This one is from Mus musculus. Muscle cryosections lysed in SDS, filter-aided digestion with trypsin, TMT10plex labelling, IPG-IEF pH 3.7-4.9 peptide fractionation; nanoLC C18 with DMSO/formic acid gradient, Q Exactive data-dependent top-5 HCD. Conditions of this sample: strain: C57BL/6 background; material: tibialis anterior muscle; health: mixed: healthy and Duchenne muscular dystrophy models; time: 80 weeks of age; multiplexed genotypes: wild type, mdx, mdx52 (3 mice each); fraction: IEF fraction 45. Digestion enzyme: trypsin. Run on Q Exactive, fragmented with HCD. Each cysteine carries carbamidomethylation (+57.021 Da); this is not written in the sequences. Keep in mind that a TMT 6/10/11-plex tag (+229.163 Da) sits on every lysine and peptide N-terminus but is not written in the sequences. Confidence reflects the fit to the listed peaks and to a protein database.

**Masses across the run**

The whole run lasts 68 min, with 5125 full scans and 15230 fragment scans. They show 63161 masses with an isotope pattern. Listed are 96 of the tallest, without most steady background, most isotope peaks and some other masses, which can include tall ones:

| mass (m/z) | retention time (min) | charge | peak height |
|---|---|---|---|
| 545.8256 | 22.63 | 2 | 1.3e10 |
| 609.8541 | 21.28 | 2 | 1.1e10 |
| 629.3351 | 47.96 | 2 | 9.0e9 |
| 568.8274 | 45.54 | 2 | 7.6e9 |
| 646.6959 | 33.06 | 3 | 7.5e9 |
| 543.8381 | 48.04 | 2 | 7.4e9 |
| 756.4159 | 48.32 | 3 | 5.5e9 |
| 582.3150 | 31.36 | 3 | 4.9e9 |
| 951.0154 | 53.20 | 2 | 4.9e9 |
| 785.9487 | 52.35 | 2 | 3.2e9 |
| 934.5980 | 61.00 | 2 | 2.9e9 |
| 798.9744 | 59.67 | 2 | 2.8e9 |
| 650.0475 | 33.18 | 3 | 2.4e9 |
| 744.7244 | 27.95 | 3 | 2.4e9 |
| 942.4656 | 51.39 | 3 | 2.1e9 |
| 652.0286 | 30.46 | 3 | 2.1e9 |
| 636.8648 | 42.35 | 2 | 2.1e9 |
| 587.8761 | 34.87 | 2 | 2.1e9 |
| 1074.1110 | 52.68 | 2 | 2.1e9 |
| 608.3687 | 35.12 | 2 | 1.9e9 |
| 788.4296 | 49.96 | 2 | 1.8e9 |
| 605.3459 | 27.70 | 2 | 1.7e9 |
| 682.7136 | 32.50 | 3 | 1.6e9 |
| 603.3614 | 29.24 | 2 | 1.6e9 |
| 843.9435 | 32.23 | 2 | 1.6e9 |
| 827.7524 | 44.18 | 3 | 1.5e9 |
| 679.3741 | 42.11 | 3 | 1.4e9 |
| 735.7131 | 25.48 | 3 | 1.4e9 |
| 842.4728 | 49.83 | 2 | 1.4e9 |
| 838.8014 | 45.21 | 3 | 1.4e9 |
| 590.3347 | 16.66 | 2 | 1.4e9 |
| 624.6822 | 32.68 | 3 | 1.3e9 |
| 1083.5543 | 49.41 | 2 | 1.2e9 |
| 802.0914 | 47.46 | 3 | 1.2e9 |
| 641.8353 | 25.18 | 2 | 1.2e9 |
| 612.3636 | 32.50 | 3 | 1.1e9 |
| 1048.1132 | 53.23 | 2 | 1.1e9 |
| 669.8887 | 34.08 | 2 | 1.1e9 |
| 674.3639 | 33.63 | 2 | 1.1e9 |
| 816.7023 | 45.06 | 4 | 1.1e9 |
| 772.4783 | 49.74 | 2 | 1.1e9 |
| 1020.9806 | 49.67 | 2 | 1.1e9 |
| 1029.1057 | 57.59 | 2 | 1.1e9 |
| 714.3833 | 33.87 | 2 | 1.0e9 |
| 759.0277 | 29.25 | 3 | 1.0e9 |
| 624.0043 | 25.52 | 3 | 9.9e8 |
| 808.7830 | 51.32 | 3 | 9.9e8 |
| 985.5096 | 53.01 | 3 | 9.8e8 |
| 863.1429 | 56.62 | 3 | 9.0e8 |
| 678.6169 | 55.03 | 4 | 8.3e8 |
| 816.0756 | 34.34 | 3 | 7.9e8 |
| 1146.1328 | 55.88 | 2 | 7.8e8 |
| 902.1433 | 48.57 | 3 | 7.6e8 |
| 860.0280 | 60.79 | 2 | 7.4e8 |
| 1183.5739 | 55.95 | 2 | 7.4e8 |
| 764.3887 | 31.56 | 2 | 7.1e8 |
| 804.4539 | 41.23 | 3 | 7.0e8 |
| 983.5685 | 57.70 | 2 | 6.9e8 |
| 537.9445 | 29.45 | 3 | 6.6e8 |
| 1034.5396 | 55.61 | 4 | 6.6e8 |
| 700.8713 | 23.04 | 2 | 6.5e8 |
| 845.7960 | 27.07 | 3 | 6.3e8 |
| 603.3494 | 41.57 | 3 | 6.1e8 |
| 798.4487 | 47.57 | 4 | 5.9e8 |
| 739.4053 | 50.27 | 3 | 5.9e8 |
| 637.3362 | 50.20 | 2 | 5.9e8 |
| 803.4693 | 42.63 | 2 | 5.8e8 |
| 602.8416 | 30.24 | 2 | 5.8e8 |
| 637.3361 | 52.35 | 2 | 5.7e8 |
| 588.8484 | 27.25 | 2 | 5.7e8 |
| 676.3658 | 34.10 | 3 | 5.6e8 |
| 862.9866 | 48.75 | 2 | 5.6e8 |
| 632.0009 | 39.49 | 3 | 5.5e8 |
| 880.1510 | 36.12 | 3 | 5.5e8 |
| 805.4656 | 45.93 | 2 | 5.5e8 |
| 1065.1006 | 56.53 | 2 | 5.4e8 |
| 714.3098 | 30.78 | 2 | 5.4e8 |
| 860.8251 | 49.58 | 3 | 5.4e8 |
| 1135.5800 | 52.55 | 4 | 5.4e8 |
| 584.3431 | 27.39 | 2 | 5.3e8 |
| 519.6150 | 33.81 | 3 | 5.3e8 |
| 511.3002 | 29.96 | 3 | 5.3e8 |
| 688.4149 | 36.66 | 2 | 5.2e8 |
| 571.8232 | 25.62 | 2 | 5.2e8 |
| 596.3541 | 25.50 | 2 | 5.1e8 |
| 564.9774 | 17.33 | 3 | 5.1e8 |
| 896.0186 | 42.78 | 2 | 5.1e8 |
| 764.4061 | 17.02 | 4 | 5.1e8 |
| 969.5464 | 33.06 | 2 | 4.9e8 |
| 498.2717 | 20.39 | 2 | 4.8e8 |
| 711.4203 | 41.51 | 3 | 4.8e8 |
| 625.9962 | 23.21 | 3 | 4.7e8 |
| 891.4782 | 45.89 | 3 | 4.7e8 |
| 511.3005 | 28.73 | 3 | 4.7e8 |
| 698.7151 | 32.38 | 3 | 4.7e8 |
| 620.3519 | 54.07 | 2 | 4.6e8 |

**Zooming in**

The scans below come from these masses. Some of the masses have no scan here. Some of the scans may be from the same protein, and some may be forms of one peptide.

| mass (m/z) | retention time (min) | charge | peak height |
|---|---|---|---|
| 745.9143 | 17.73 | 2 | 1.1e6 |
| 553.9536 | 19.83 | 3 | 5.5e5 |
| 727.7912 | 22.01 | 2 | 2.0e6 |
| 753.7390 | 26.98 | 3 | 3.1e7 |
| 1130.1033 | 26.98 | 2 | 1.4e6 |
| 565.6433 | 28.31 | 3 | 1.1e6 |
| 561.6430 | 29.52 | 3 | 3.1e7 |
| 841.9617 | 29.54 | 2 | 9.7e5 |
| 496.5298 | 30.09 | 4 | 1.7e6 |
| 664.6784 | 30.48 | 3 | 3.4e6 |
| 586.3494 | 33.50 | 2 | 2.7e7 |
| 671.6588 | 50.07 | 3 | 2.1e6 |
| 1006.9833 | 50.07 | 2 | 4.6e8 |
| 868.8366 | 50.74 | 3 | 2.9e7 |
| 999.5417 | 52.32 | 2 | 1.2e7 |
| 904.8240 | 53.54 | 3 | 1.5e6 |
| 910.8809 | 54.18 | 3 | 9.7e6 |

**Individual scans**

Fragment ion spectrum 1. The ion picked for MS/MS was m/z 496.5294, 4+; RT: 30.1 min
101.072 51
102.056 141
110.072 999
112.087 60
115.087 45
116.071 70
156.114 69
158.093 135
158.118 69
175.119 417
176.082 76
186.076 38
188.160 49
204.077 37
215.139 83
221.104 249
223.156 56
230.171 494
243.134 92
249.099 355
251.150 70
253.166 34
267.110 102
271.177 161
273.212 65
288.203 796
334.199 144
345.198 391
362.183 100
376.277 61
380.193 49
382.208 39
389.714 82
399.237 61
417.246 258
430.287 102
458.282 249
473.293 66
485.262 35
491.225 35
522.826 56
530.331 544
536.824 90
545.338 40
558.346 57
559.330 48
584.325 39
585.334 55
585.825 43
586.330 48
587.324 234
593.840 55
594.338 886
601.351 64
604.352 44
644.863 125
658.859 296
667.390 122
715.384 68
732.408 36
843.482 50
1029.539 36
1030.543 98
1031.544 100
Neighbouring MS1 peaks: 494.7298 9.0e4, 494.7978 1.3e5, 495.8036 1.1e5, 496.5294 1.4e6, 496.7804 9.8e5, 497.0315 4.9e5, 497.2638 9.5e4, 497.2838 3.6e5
Call: DLEQKDEHLELR
Est. probability: 99%
Protein: Microtubule-associated protein 1A (Map1a, Q9QYR6)
Peak assignments: Imm-Q 101.072; Imm-E 102.056; Imm-H 110.072; Imm-R-NH3 112.087; y1-NH3+ 158.093; y1+ 175.119; int LE-CO 215.139; int HL-CO 223.156; intact tag 230.171; int LE 243.134; int EH-H2O 249.099; int HL 251.150; int EH 267.110; y2-NH3+ 271.177; y2+ 288.203; y5++ 334.199; b1+ 345.198; int EHL-H2O 362.183; int EHL 380.193; y10++++ 382.208; y6-H2O++ 389.714; y3-H2O+ 399.237; y3+ 417.246; a2+ 430.287; b2+ 458.282; int KD 473.293; b8+++ 485.262; y4+ 530.331; b5++ 536.824; a3+ 559.330; b6-H2O++ 585.334; b6-NH3++ 585.825; b6-NH3++ 13C 586.330; b3+ 587.324; b6++ 594.338; int QKD 601.351; b7++ 658.859; y5+ 667.390; b4+ 715.384

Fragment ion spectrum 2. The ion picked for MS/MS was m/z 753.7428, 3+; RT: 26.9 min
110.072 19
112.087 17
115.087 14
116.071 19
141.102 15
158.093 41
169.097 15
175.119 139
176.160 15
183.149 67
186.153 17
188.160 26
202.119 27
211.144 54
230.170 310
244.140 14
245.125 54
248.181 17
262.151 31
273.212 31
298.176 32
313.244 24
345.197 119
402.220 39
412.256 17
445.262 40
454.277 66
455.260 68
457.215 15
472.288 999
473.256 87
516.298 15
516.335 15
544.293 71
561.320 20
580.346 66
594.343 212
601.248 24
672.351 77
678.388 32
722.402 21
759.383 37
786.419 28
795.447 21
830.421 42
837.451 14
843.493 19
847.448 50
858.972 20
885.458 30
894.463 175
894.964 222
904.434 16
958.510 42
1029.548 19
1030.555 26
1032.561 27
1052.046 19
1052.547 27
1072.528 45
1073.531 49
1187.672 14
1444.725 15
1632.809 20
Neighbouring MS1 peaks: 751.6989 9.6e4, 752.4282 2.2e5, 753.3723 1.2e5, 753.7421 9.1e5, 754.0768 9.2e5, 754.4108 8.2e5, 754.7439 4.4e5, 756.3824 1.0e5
Call: DGAAQSAKPASETDPLSR
Est. probability: 99%
Protein: E3 ubiquitin-protein ligase RNF114 (Rnf114, Q9ET26)
Peak assignments: Imm-R-NH3 112.087; int PA-CO 141.102; y1-NH3+ 158.093; int PA 169.097; y1+ 175.119; int PL-CO 183.149; int PL 211.144; intact tag 230.170; y2-H2O+ 244.140; y2-NH3+ 245.125; y2+ 262.151; int PLS 298.176; b1+ 345.197; b2+ 402.220; a3+ 445.262; y4-H2O+ 454.277; y4-NH3+ 455.260; y4+ 472.288; b3+ 473.256; a4+ 516.298; int SAK 516.335; b4+ 544.293; b8++ 594.343; int PASETD 601.248; b5+ 672.351; b10++ 678.388; b6+ 759.383; b12++ 786.419; b7+ 830.421; b14-H2O++ 885.458; b14++ 894.463; b14++ 13C 894.964; y8+ 904.434; y10+ 1072.528; y10+ 13C 1073.531; b8+ 1187.672

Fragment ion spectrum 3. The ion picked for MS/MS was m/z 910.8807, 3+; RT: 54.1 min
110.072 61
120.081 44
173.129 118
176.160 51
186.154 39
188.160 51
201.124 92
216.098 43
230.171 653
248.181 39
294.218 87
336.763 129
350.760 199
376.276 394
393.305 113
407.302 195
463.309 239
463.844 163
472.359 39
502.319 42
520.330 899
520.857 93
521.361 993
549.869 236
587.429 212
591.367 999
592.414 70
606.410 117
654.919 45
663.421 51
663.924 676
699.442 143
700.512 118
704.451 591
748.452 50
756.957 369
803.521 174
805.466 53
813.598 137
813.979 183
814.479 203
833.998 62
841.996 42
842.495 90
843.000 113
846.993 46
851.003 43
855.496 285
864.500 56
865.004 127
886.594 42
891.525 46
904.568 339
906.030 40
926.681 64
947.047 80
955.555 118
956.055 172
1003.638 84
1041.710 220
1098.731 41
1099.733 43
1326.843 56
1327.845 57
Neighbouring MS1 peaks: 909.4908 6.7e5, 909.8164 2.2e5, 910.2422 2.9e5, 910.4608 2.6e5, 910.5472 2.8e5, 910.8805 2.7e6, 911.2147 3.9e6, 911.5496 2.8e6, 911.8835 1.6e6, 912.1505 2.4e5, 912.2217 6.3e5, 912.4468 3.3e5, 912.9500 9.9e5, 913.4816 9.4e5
Call: KIILDGLDADNTVTVIAGSK
Est. probability: 99%
Protein: Myosin-binding protein C, slow-type (Mybpc1, Q6P6L5)
Peak assignments: int TV-CO 173.129; int TV 201.124; int NT 216.098; intact tag 230.171; b1++ 294.218; b2++ 350.760; y1+ 376.276; b3++ 407.302; y2+ 463.309; b4++ 463.844; y8++ 502.319; y3+ 520.330; b5++ 521.361; b6++ 549.869; b1+ 587.429; y4+ 591.367; b7++ 606.410; b8-H2O++ 654.919; b8++ 663.924; b9++ 699.442; b2+ 700.512; y5+ 704.451; b10++ 756.957; y6+ 803.521; b11-NH3++ 805.466; b3+ 813.598; b11++ 813.979; b11++ 13C 814.479; b12-H2O++ 855.496; b12++ 864.500; y7+ 904.568; b4+ 926.681; b14-H2O++ 955.555; b14-NH3++ 956.055; y8+ 1003.638; b5+ 1041.710; b6+ 1098.731; b6+ 13C 1099.733; b8+ 1326.843; b8+ 13C 1327.845

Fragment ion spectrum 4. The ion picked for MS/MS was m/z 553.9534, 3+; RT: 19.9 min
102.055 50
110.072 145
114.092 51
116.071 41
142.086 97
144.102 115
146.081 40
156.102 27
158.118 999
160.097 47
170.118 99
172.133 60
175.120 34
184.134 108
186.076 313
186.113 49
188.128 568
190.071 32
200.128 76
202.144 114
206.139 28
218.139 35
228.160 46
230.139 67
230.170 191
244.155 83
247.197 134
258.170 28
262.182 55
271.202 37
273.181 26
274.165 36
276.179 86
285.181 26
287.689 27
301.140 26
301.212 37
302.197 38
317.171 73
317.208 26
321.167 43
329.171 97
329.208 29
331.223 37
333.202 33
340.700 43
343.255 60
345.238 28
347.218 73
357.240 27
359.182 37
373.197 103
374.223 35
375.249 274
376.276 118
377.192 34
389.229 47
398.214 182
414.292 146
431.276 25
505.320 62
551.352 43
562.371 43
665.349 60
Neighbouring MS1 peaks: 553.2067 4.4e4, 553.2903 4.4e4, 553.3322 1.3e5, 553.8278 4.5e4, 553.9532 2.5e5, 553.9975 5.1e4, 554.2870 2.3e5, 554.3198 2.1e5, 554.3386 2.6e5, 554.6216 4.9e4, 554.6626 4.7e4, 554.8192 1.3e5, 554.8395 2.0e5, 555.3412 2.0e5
Call: LAHEDAECEK
Est. probability: 99%
Protein: ATP-binding cassette sub-family F member 2 (Abcf2, Q99LE6)
Peak assignments: Imm-E 102.055; Imm-H 110.072; intact tag 230.170; y2-H2O++ 244.155; b3++ 276.179; b4++ 340.700; b1+ 343.255; y1+ 376.276; b5++ 398.214; b2+ 414.292; y2+ 505.320; b3+ 551.352; y3+ 665.349

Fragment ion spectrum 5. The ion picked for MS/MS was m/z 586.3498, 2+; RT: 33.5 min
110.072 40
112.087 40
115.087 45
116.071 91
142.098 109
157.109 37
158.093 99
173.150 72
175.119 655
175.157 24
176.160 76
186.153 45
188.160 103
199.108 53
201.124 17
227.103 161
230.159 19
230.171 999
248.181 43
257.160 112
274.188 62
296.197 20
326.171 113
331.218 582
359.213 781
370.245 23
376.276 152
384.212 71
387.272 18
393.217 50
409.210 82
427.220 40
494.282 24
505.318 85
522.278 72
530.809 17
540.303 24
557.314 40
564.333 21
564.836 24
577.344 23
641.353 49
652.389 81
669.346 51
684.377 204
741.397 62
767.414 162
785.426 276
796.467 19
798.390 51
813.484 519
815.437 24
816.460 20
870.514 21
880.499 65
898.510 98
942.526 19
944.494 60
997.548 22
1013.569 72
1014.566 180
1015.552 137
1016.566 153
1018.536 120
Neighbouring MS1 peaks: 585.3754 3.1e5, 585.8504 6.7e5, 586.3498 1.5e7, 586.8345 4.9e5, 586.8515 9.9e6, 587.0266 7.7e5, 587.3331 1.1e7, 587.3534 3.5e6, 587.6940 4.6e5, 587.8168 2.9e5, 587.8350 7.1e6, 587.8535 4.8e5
Call: EPEVTIVR
Est. probability: 99%
Protein: Obscurin (Obscn, A2AAJ9)
Peak assignments: Imm-R-NH3 112.087; y1-H2O+ 157.109; y1-NH3+ 158.093; y1+ 175.119; int PE-CO 199.108; int VT 201.124; int PE 227.103; intact tag 230.171; y2-NH3+ 257.160; y2+ 274.188; int PEV 326.171; a1+ 331.218; b1+ 359.213; y3-NH3+ 370.245; y3+ 387.272; int PEVT 427.220; int PEVTI 540.303; a3+ 557.314; prec-H2O++ 577.344; b4+ 684.377; b5-H2O+ 767.414; b5+ 785.426; y7+ 813.484; a6+ 870.514; b6-H2O+ 880.499; b6+ 898.510

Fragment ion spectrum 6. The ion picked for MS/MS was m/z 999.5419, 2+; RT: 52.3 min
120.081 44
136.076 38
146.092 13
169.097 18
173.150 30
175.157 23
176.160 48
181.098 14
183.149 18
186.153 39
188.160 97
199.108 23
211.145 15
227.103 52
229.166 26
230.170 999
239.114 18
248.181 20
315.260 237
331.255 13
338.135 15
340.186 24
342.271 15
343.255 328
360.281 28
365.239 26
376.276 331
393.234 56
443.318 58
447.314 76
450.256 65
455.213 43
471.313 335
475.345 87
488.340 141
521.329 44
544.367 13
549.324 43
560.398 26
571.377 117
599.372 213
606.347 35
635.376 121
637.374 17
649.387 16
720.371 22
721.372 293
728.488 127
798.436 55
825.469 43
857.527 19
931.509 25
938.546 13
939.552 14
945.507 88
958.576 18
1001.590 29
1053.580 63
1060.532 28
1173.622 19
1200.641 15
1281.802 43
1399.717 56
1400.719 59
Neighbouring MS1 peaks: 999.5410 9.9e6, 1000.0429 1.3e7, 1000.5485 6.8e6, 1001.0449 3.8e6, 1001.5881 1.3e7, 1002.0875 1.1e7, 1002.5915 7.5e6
Call: IQQPELDFYCVK
Est. probability: 99%
Protein: Ubiquitin carboxyl-terminal hydrolase MINDY-1 (Mindy1, Q76LS9)
Peak assignments: Imm-F 120.081; Imm-Y 136.076; int PE-CO 199.108; int PE 227.103; intact tag 230.170; a1+ 315.260; int PEL 340.186; b1+ 343.255; y1+ 376.276; a2+ 443.318; int PELD 455.213; b2+ 471.313; y2+ 475.345; a3+ 571.377; b3+ 599.372; y3+ 635.376; y4+ 798.436; b5+ 825.469; b6+ 938.546; b6+ 13C 939.552; y5+ 945.507; b7+ 1053.580; y6+ 1060.532; y7+ 1173.622; b8+ 1200.641; y9+ 1399.717; y9+ 13C 1400.719

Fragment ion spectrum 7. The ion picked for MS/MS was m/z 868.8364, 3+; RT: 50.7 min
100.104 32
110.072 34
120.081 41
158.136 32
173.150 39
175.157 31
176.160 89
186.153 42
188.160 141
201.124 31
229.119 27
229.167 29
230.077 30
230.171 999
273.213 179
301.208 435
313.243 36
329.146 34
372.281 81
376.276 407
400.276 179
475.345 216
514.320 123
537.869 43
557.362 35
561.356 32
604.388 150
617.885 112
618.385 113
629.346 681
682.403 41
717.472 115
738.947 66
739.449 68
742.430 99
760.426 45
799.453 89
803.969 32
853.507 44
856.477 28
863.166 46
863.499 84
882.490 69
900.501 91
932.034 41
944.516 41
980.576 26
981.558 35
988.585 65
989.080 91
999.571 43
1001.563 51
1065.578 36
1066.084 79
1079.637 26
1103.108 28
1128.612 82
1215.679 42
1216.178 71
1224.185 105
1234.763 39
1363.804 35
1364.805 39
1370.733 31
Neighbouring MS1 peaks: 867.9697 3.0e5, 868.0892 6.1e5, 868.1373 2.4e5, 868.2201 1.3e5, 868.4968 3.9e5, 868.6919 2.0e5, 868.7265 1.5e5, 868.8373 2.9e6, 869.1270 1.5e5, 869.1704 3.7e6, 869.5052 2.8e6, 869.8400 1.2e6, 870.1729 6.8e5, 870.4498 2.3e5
Call: AVNDLGTVEIECKLEVK
Est. probability: 99%
Protein: Myosin-binding protein C, slow-type (Mybpc1, Q6P6L5)
Peak assignments: int TV 201.124; int DL 229.119; int ND 230.077; intact tag 230.171; a1+ 273.213; b1+ 301.208; int VND 329.146; a2+ 372.281; y1+ 376.276; b2+ 400.276; y2+ 475.345; b3+ 514.320; y5++ 537.869; y3+ 604.388; y6++ 617.885; y6++ 13C 618.385; b4+ 629.346; y7++ 682.403; y4+ 717.472; y8++ 738.947; y8++ 13C 739.449; b5+ 742.430; int IECK 760.426; b6+ 799.453; prec-NH3+++ 863.166; prec-NH3+++ 13C 863.499; b7-H2O+ 882.490; b7+ 900.501; y12++ 932.034; b13++ 944.516; b8-H2O+ 981.558; y13++ 988.585; y13++ 13C 989.080; b8+ 999.571; b15++ 1065.578; b15++ 13C 1066.084; y15++ 1103.108; b9+ 1128.612; y6+ 1234.763; y7+ 1363.804; y7+ 13C 1364.805; b11+ 1370.733

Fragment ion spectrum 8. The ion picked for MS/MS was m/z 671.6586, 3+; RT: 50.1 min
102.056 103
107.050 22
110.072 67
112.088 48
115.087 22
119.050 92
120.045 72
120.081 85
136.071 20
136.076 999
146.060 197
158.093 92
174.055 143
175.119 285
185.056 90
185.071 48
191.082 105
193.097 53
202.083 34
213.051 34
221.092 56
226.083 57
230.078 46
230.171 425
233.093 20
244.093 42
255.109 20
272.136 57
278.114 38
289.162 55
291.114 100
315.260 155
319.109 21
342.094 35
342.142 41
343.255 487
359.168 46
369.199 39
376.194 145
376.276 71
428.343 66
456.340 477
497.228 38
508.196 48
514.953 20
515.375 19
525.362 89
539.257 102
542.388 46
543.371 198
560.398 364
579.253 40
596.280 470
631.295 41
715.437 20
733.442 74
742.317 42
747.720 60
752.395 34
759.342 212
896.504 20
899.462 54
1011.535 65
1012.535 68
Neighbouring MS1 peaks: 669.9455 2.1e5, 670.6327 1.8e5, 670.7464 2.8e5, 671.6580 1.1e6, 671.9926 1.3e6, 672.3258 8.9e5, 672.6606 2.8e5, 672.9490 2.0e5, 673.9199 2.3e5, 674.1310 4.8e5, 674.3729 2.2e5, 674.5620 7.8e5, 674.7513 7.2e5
Call: LISW[Trp->Kynurenin]YDNEYGYSNR
Est. probability: 90%
Protein: Glyceraldehyde-3-phosphate dehydrogenase (Gapdh, P16858)
Peak assignments: Imm-E 102.056; Imm-R-NH3 112.088; Imm-Y 136.076; y1-NH3+ 158.093; y1+ 175.119; int YG-CO 193.097; int SN 202.083; int YG 221.092; int NE-H2O 226.083; int DN 230.078; intact tag 230.171; int NE 244.093; y2-NH3+ 272.136; int SW[Trp->Kynurenin] 278.114; y2+ 289.162; a1+ 315.260; b1+ 343.255; y3-NH3+ 359.168; y3+ 376.194; a2+ 428.343; b2+ 456.340; a3+ 515.375; b3-H2O+ 525.362; y4+ 539.257; b3+ 543.371; y5-NH3+ 579.253; y5+ 596.280; b4-H2O+ 715.437; b4+ 733.442; y6-NH3+ 742.317; y6+ 759.342; b5+ 896.504; b6+ 1011.535; b6+ 13C 1012.535

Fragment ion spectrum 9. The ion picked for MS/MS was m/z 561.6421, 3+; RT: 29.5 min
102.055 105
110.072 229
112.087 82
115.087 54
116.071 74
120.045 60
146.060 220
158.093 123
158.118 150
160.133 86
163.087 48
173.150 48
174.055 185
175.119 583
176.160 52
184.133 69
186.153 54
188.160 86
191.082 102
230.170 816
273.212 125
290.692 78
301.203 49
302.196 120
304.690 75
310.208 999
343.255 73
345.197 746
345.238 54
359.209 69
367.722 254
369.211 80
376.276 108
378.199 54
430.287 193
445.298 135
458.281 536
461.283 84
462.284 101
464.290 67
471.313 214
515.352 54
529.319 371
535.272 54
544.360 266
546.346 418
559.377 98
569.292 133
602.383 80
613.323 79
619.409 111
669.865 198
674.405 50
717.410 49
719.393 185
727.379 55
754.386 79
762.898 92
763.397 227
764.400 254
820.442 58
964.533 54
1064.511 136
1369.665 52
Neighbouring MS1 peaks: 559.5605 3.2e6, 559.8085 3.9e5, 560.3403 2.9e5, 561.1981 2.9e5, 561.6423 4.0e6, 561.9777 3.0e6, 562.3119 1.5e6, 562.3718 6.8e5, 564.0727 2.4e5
Call: DIAW[Trp->Kynurenin]TEDSKR
Est. probability: 90%
Protein: WD repeat-containing protein 1 (Wdr1, O88342)
Peak assignments: Imm-E 102.055; Imm-R-NH3 112.087; y1-NH3+ 158.093; y1+ 175.119; intact tag 230.170; y3-H2O++ 301.203; y3++ 310.208; b1+ 345.197; y4-NH3++ 359.209; y4++ 367.722; a2+ 430.287; int SK 445.298; b2+ 458.281; y2-NH3+ 515.352; b3+ 529.319; y7-NH3++ 569.292; y3-NH3+ 602.383; y8++ 613.323; y3+ 619.409; y9++ 669.865; y4-NH3+ 717.410; b4+ 719.393; b5+ 820.442; y6+ 964.533; b7+ 1064.511

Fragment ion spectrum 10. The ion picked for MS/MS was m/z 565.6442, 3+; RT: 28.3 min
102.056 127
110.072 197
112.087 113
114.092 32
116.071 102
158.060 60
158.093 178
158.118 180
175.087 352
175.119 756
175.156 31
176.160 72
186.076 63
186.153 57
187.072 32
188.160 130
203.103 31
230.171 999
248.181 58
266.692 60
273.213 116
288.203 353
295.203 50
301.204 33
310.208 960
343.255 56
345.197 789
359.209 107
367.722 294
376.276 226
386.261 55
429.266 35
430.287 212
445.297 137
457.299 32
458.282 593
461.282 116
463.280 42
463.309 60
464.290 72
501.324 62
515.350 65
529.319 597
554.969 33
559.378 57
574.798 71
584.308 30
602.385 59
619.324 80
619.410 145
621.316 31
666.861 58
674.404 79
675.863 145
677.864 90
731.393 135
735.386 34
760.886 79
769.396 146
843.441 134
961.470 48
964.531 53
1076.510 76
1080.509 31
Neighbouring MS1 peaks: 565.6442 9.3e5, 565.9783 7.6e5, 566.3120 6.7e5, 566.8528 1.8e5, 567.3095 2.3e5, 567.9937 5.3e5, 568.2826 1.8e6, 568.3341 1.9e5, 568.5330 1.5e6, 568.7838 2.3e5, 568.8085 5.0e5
Compared with scan 9, this peptide measures about 12.01 Da heavier. Shared peaks include that scan's b1+, b2+, b3+, y1+, y3+, y3++, y4++ and y6+. Shifted by that mass, divided by the ion's charge: scan 9's b4+ to 731.393, b7+ to 1076.510, y8++ to 619.324, y9++ to 675.863.
Call: DIAW[Oxidation]TEDSKR
Est. probability: 90%
Protein: WD repeat-containing protein 1 (Wdr1, O88342)
Peak assignments: Imm-E 102.056; Imm-R-NH3 112.087; y1-NH3+ 158.093; y1+ 175.119; intact tag 230.171; y2++ 266.692; y3-H2O++ 301.204; y3++ 310.208; b1+ 345.197; y4-NH3++ 359.209; y4++ 367.722; a2+ 430.287; int SK 445.297; b2+ 458.282; a3+ 501.324; y2-NH3+ 515.350; b3+ 529.319; y7-H2O++ 574.798; y3-NH3+ 602.385; y8++ 619.324; y3+ 619.410; y9-H2O++ 666.861; y9++ 675.863; b4+ 731.393; y6+ 964.531; b7+ 1076.510

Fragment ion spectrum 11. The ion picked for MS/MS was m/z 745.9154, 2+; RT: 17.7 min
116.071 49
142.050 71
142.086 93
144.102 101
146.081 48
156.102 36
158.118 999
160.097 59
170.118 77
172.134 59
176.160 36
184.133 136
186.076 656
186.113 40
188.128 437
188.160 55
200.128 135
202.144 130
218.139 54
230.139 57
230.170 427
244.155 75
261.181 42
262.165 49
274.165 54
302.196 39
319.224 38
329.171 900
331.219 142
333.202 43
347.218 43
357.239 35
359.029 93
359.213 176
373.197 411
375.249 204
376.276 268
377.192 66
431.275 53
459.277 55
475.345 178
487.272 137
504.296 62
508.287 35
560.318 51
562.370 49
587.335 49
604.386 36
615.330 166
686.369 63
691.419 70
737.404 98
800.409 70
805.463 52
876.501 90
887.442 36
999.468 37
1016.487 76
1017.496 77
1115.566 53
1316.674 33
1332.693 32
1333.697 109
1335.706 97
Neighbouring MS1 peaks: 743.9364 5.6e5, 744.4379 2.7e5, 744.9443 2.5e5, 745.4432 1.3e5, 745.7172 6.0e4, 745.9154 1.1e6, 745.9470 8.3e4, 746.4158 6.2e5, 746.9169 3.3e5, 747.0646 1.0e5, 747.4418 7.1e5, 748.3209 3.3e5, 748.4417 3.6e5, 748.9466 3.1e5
Call: EQQANSEVK
Est. probability: 99%
Protein: Obscurin (Obscn, A2AAJ9)
Peak assignments: intact tag 230.170; a1+ 331.219; b1+ 359.213; y1+ 376.276; a2+ 459.277; y2+ 475.345; b2+ 487.272; a3+ 587.335; y3+ 604.386; b3+ 615.330; b4+ 686.369; y4+ 691.419; prec-NH3++ 737.404; b5+ 800.409; y5+ 805.463; y6+ 876.501; b6+ 887.442; b7-NH3+ 999.468; b7+ 1016.487; b7+ 13C 1017.496

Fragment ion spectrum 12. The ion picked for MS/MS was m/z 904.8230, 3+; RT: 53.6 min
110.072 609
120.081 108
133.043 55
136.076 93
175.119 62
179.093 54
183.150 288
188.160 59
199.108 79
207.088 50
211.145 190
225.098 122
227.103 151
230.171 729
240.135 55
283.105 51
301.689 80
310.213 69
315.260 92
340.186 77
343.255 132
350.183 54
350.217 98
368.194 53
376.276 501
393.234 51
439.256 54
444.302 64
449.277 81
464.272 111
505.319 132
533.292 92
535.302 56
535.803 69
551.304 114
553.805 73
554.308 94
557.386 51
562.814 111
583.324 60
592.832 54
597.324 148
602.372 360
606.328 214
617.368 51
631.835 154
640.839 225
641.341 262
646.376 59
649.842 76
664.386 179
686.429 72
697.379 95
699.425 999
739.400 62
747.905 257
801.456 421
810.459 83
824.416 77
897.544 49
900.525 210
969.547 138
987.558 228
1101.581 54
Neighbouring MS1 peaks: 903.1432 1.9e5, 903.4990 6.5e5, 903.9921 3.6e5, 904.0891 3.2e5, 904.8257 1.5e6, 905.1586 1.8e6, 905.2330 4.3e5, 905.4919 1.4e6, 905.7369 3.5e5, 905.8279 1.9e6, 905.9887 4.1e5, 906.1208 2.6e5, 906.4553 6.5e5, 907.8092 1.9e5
Call: LTLEDVSHSSLTVSWEPPEK
Est. probability: 99%
Protein: Myosin-binding protein H (Mybph, P70402)
Peak assignments: Imm-H 110.072; int EP-CO 199.108; int SH-H2O 207.088; int SH 225.098; int EP 227.103; intact tag 230.171; y3++ 301.689; a1+ 315.260; b1+ 343.255; y4++ 350.217; y1+ 376.276; b2+ 444.302; y2+ 505.319; b8-H2O++ 553.805; b8-H2O++ 13C 554.308; b3+ 557.386; b8++ 562.814; b9-H2O++ 597.324; y3+ 602.372; b9++ 606.328; b10-H2O++ 640.839; b10-H2O++ 13C 641.341; b10++ 649.842; b4+ 686.429; b11-H2O++ 697.379; y4+ 699.425; b12-H2O++ 747.905; b5+ 801.456; y5-H2O+ 810.459; b6+ 900.525; b7-H2O+ 969.547; b7+ 987.558; y7+ 1101.581

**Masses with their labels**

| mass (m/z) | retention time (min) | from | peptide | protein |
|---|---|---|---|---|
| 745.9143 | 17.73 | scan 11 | EQQANSEVK | Obscn |
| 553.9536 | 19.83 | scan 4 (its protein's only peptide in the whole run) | LAHEDAECEK | Abcf2 (rests on one peptide) |
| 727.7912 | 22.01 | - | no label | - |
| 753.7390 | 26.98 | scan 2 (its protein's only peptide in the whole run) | DGAAQSAKPASETDPLSR | Rnf114 (rests on one peptide) |
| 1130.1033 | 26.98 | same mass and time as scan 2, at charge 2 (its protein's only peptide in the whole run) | DGAAQSAKPASETDPLSR | Rnf114 (rests on one peptide) |
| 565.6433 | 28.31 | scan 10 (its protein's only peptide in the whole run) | DIAW[Oxidation]TEDSKR | Wdr1 (rests on one peptide) |
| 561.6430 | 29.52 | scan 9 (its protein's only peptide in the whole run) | DIAW[Trp->Kynurenin]TEDSKR | Wdr1 (rests on one peptide) |
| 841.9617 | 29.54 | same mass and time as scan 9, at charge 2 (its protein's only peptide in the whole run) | DIAW[Trp->Kynurenin]TEDSKR | Wdr1 (rests on one peptide) |
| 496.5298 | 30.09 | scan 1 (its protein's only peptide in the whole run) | DLEQKDEHLELR | Map1a (rests on one peptide) |
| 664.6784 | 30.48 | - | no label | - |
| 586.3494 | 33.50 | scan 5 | EPEVTIVR | Obscn |
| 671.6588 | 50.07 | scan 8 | LISW[Trp->Kynurenin]YDNEYGYSNR | Gapdh |
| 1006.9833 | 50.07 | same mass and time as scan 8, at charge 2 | LISW[Trp->Kynurenin]YDNEYGYSNR | Gapdh |
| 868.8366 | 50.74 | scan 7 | AVNDLGTVEIECKLEVK | Mybpc1 |
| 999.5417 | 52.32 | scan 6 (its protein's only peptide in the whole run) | IQQPELDFYCVK | Mindy1 (rests on one peptide) |
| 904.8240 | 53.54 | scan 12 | LTLEDVSHSSLTVSWEPPEK | Mybph |
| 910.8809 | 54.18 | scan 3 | KIILDGLDADNTVTVIAGSK | Mybpc1 |

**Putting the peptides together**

- Scans 3 and 7: 2 peptides of Myosin-binding protein C, slow-type (Mybpc1, Q6P6L5). These scans cover residues 524-543 and 1104-1120 of its 1124 residues.
- Scans 5 and 11: 2 peptides of Obscurin (Obscn, A2AAJ9). These scans cover residues 1510-1518 and 5101-5108 of its 8886 residues.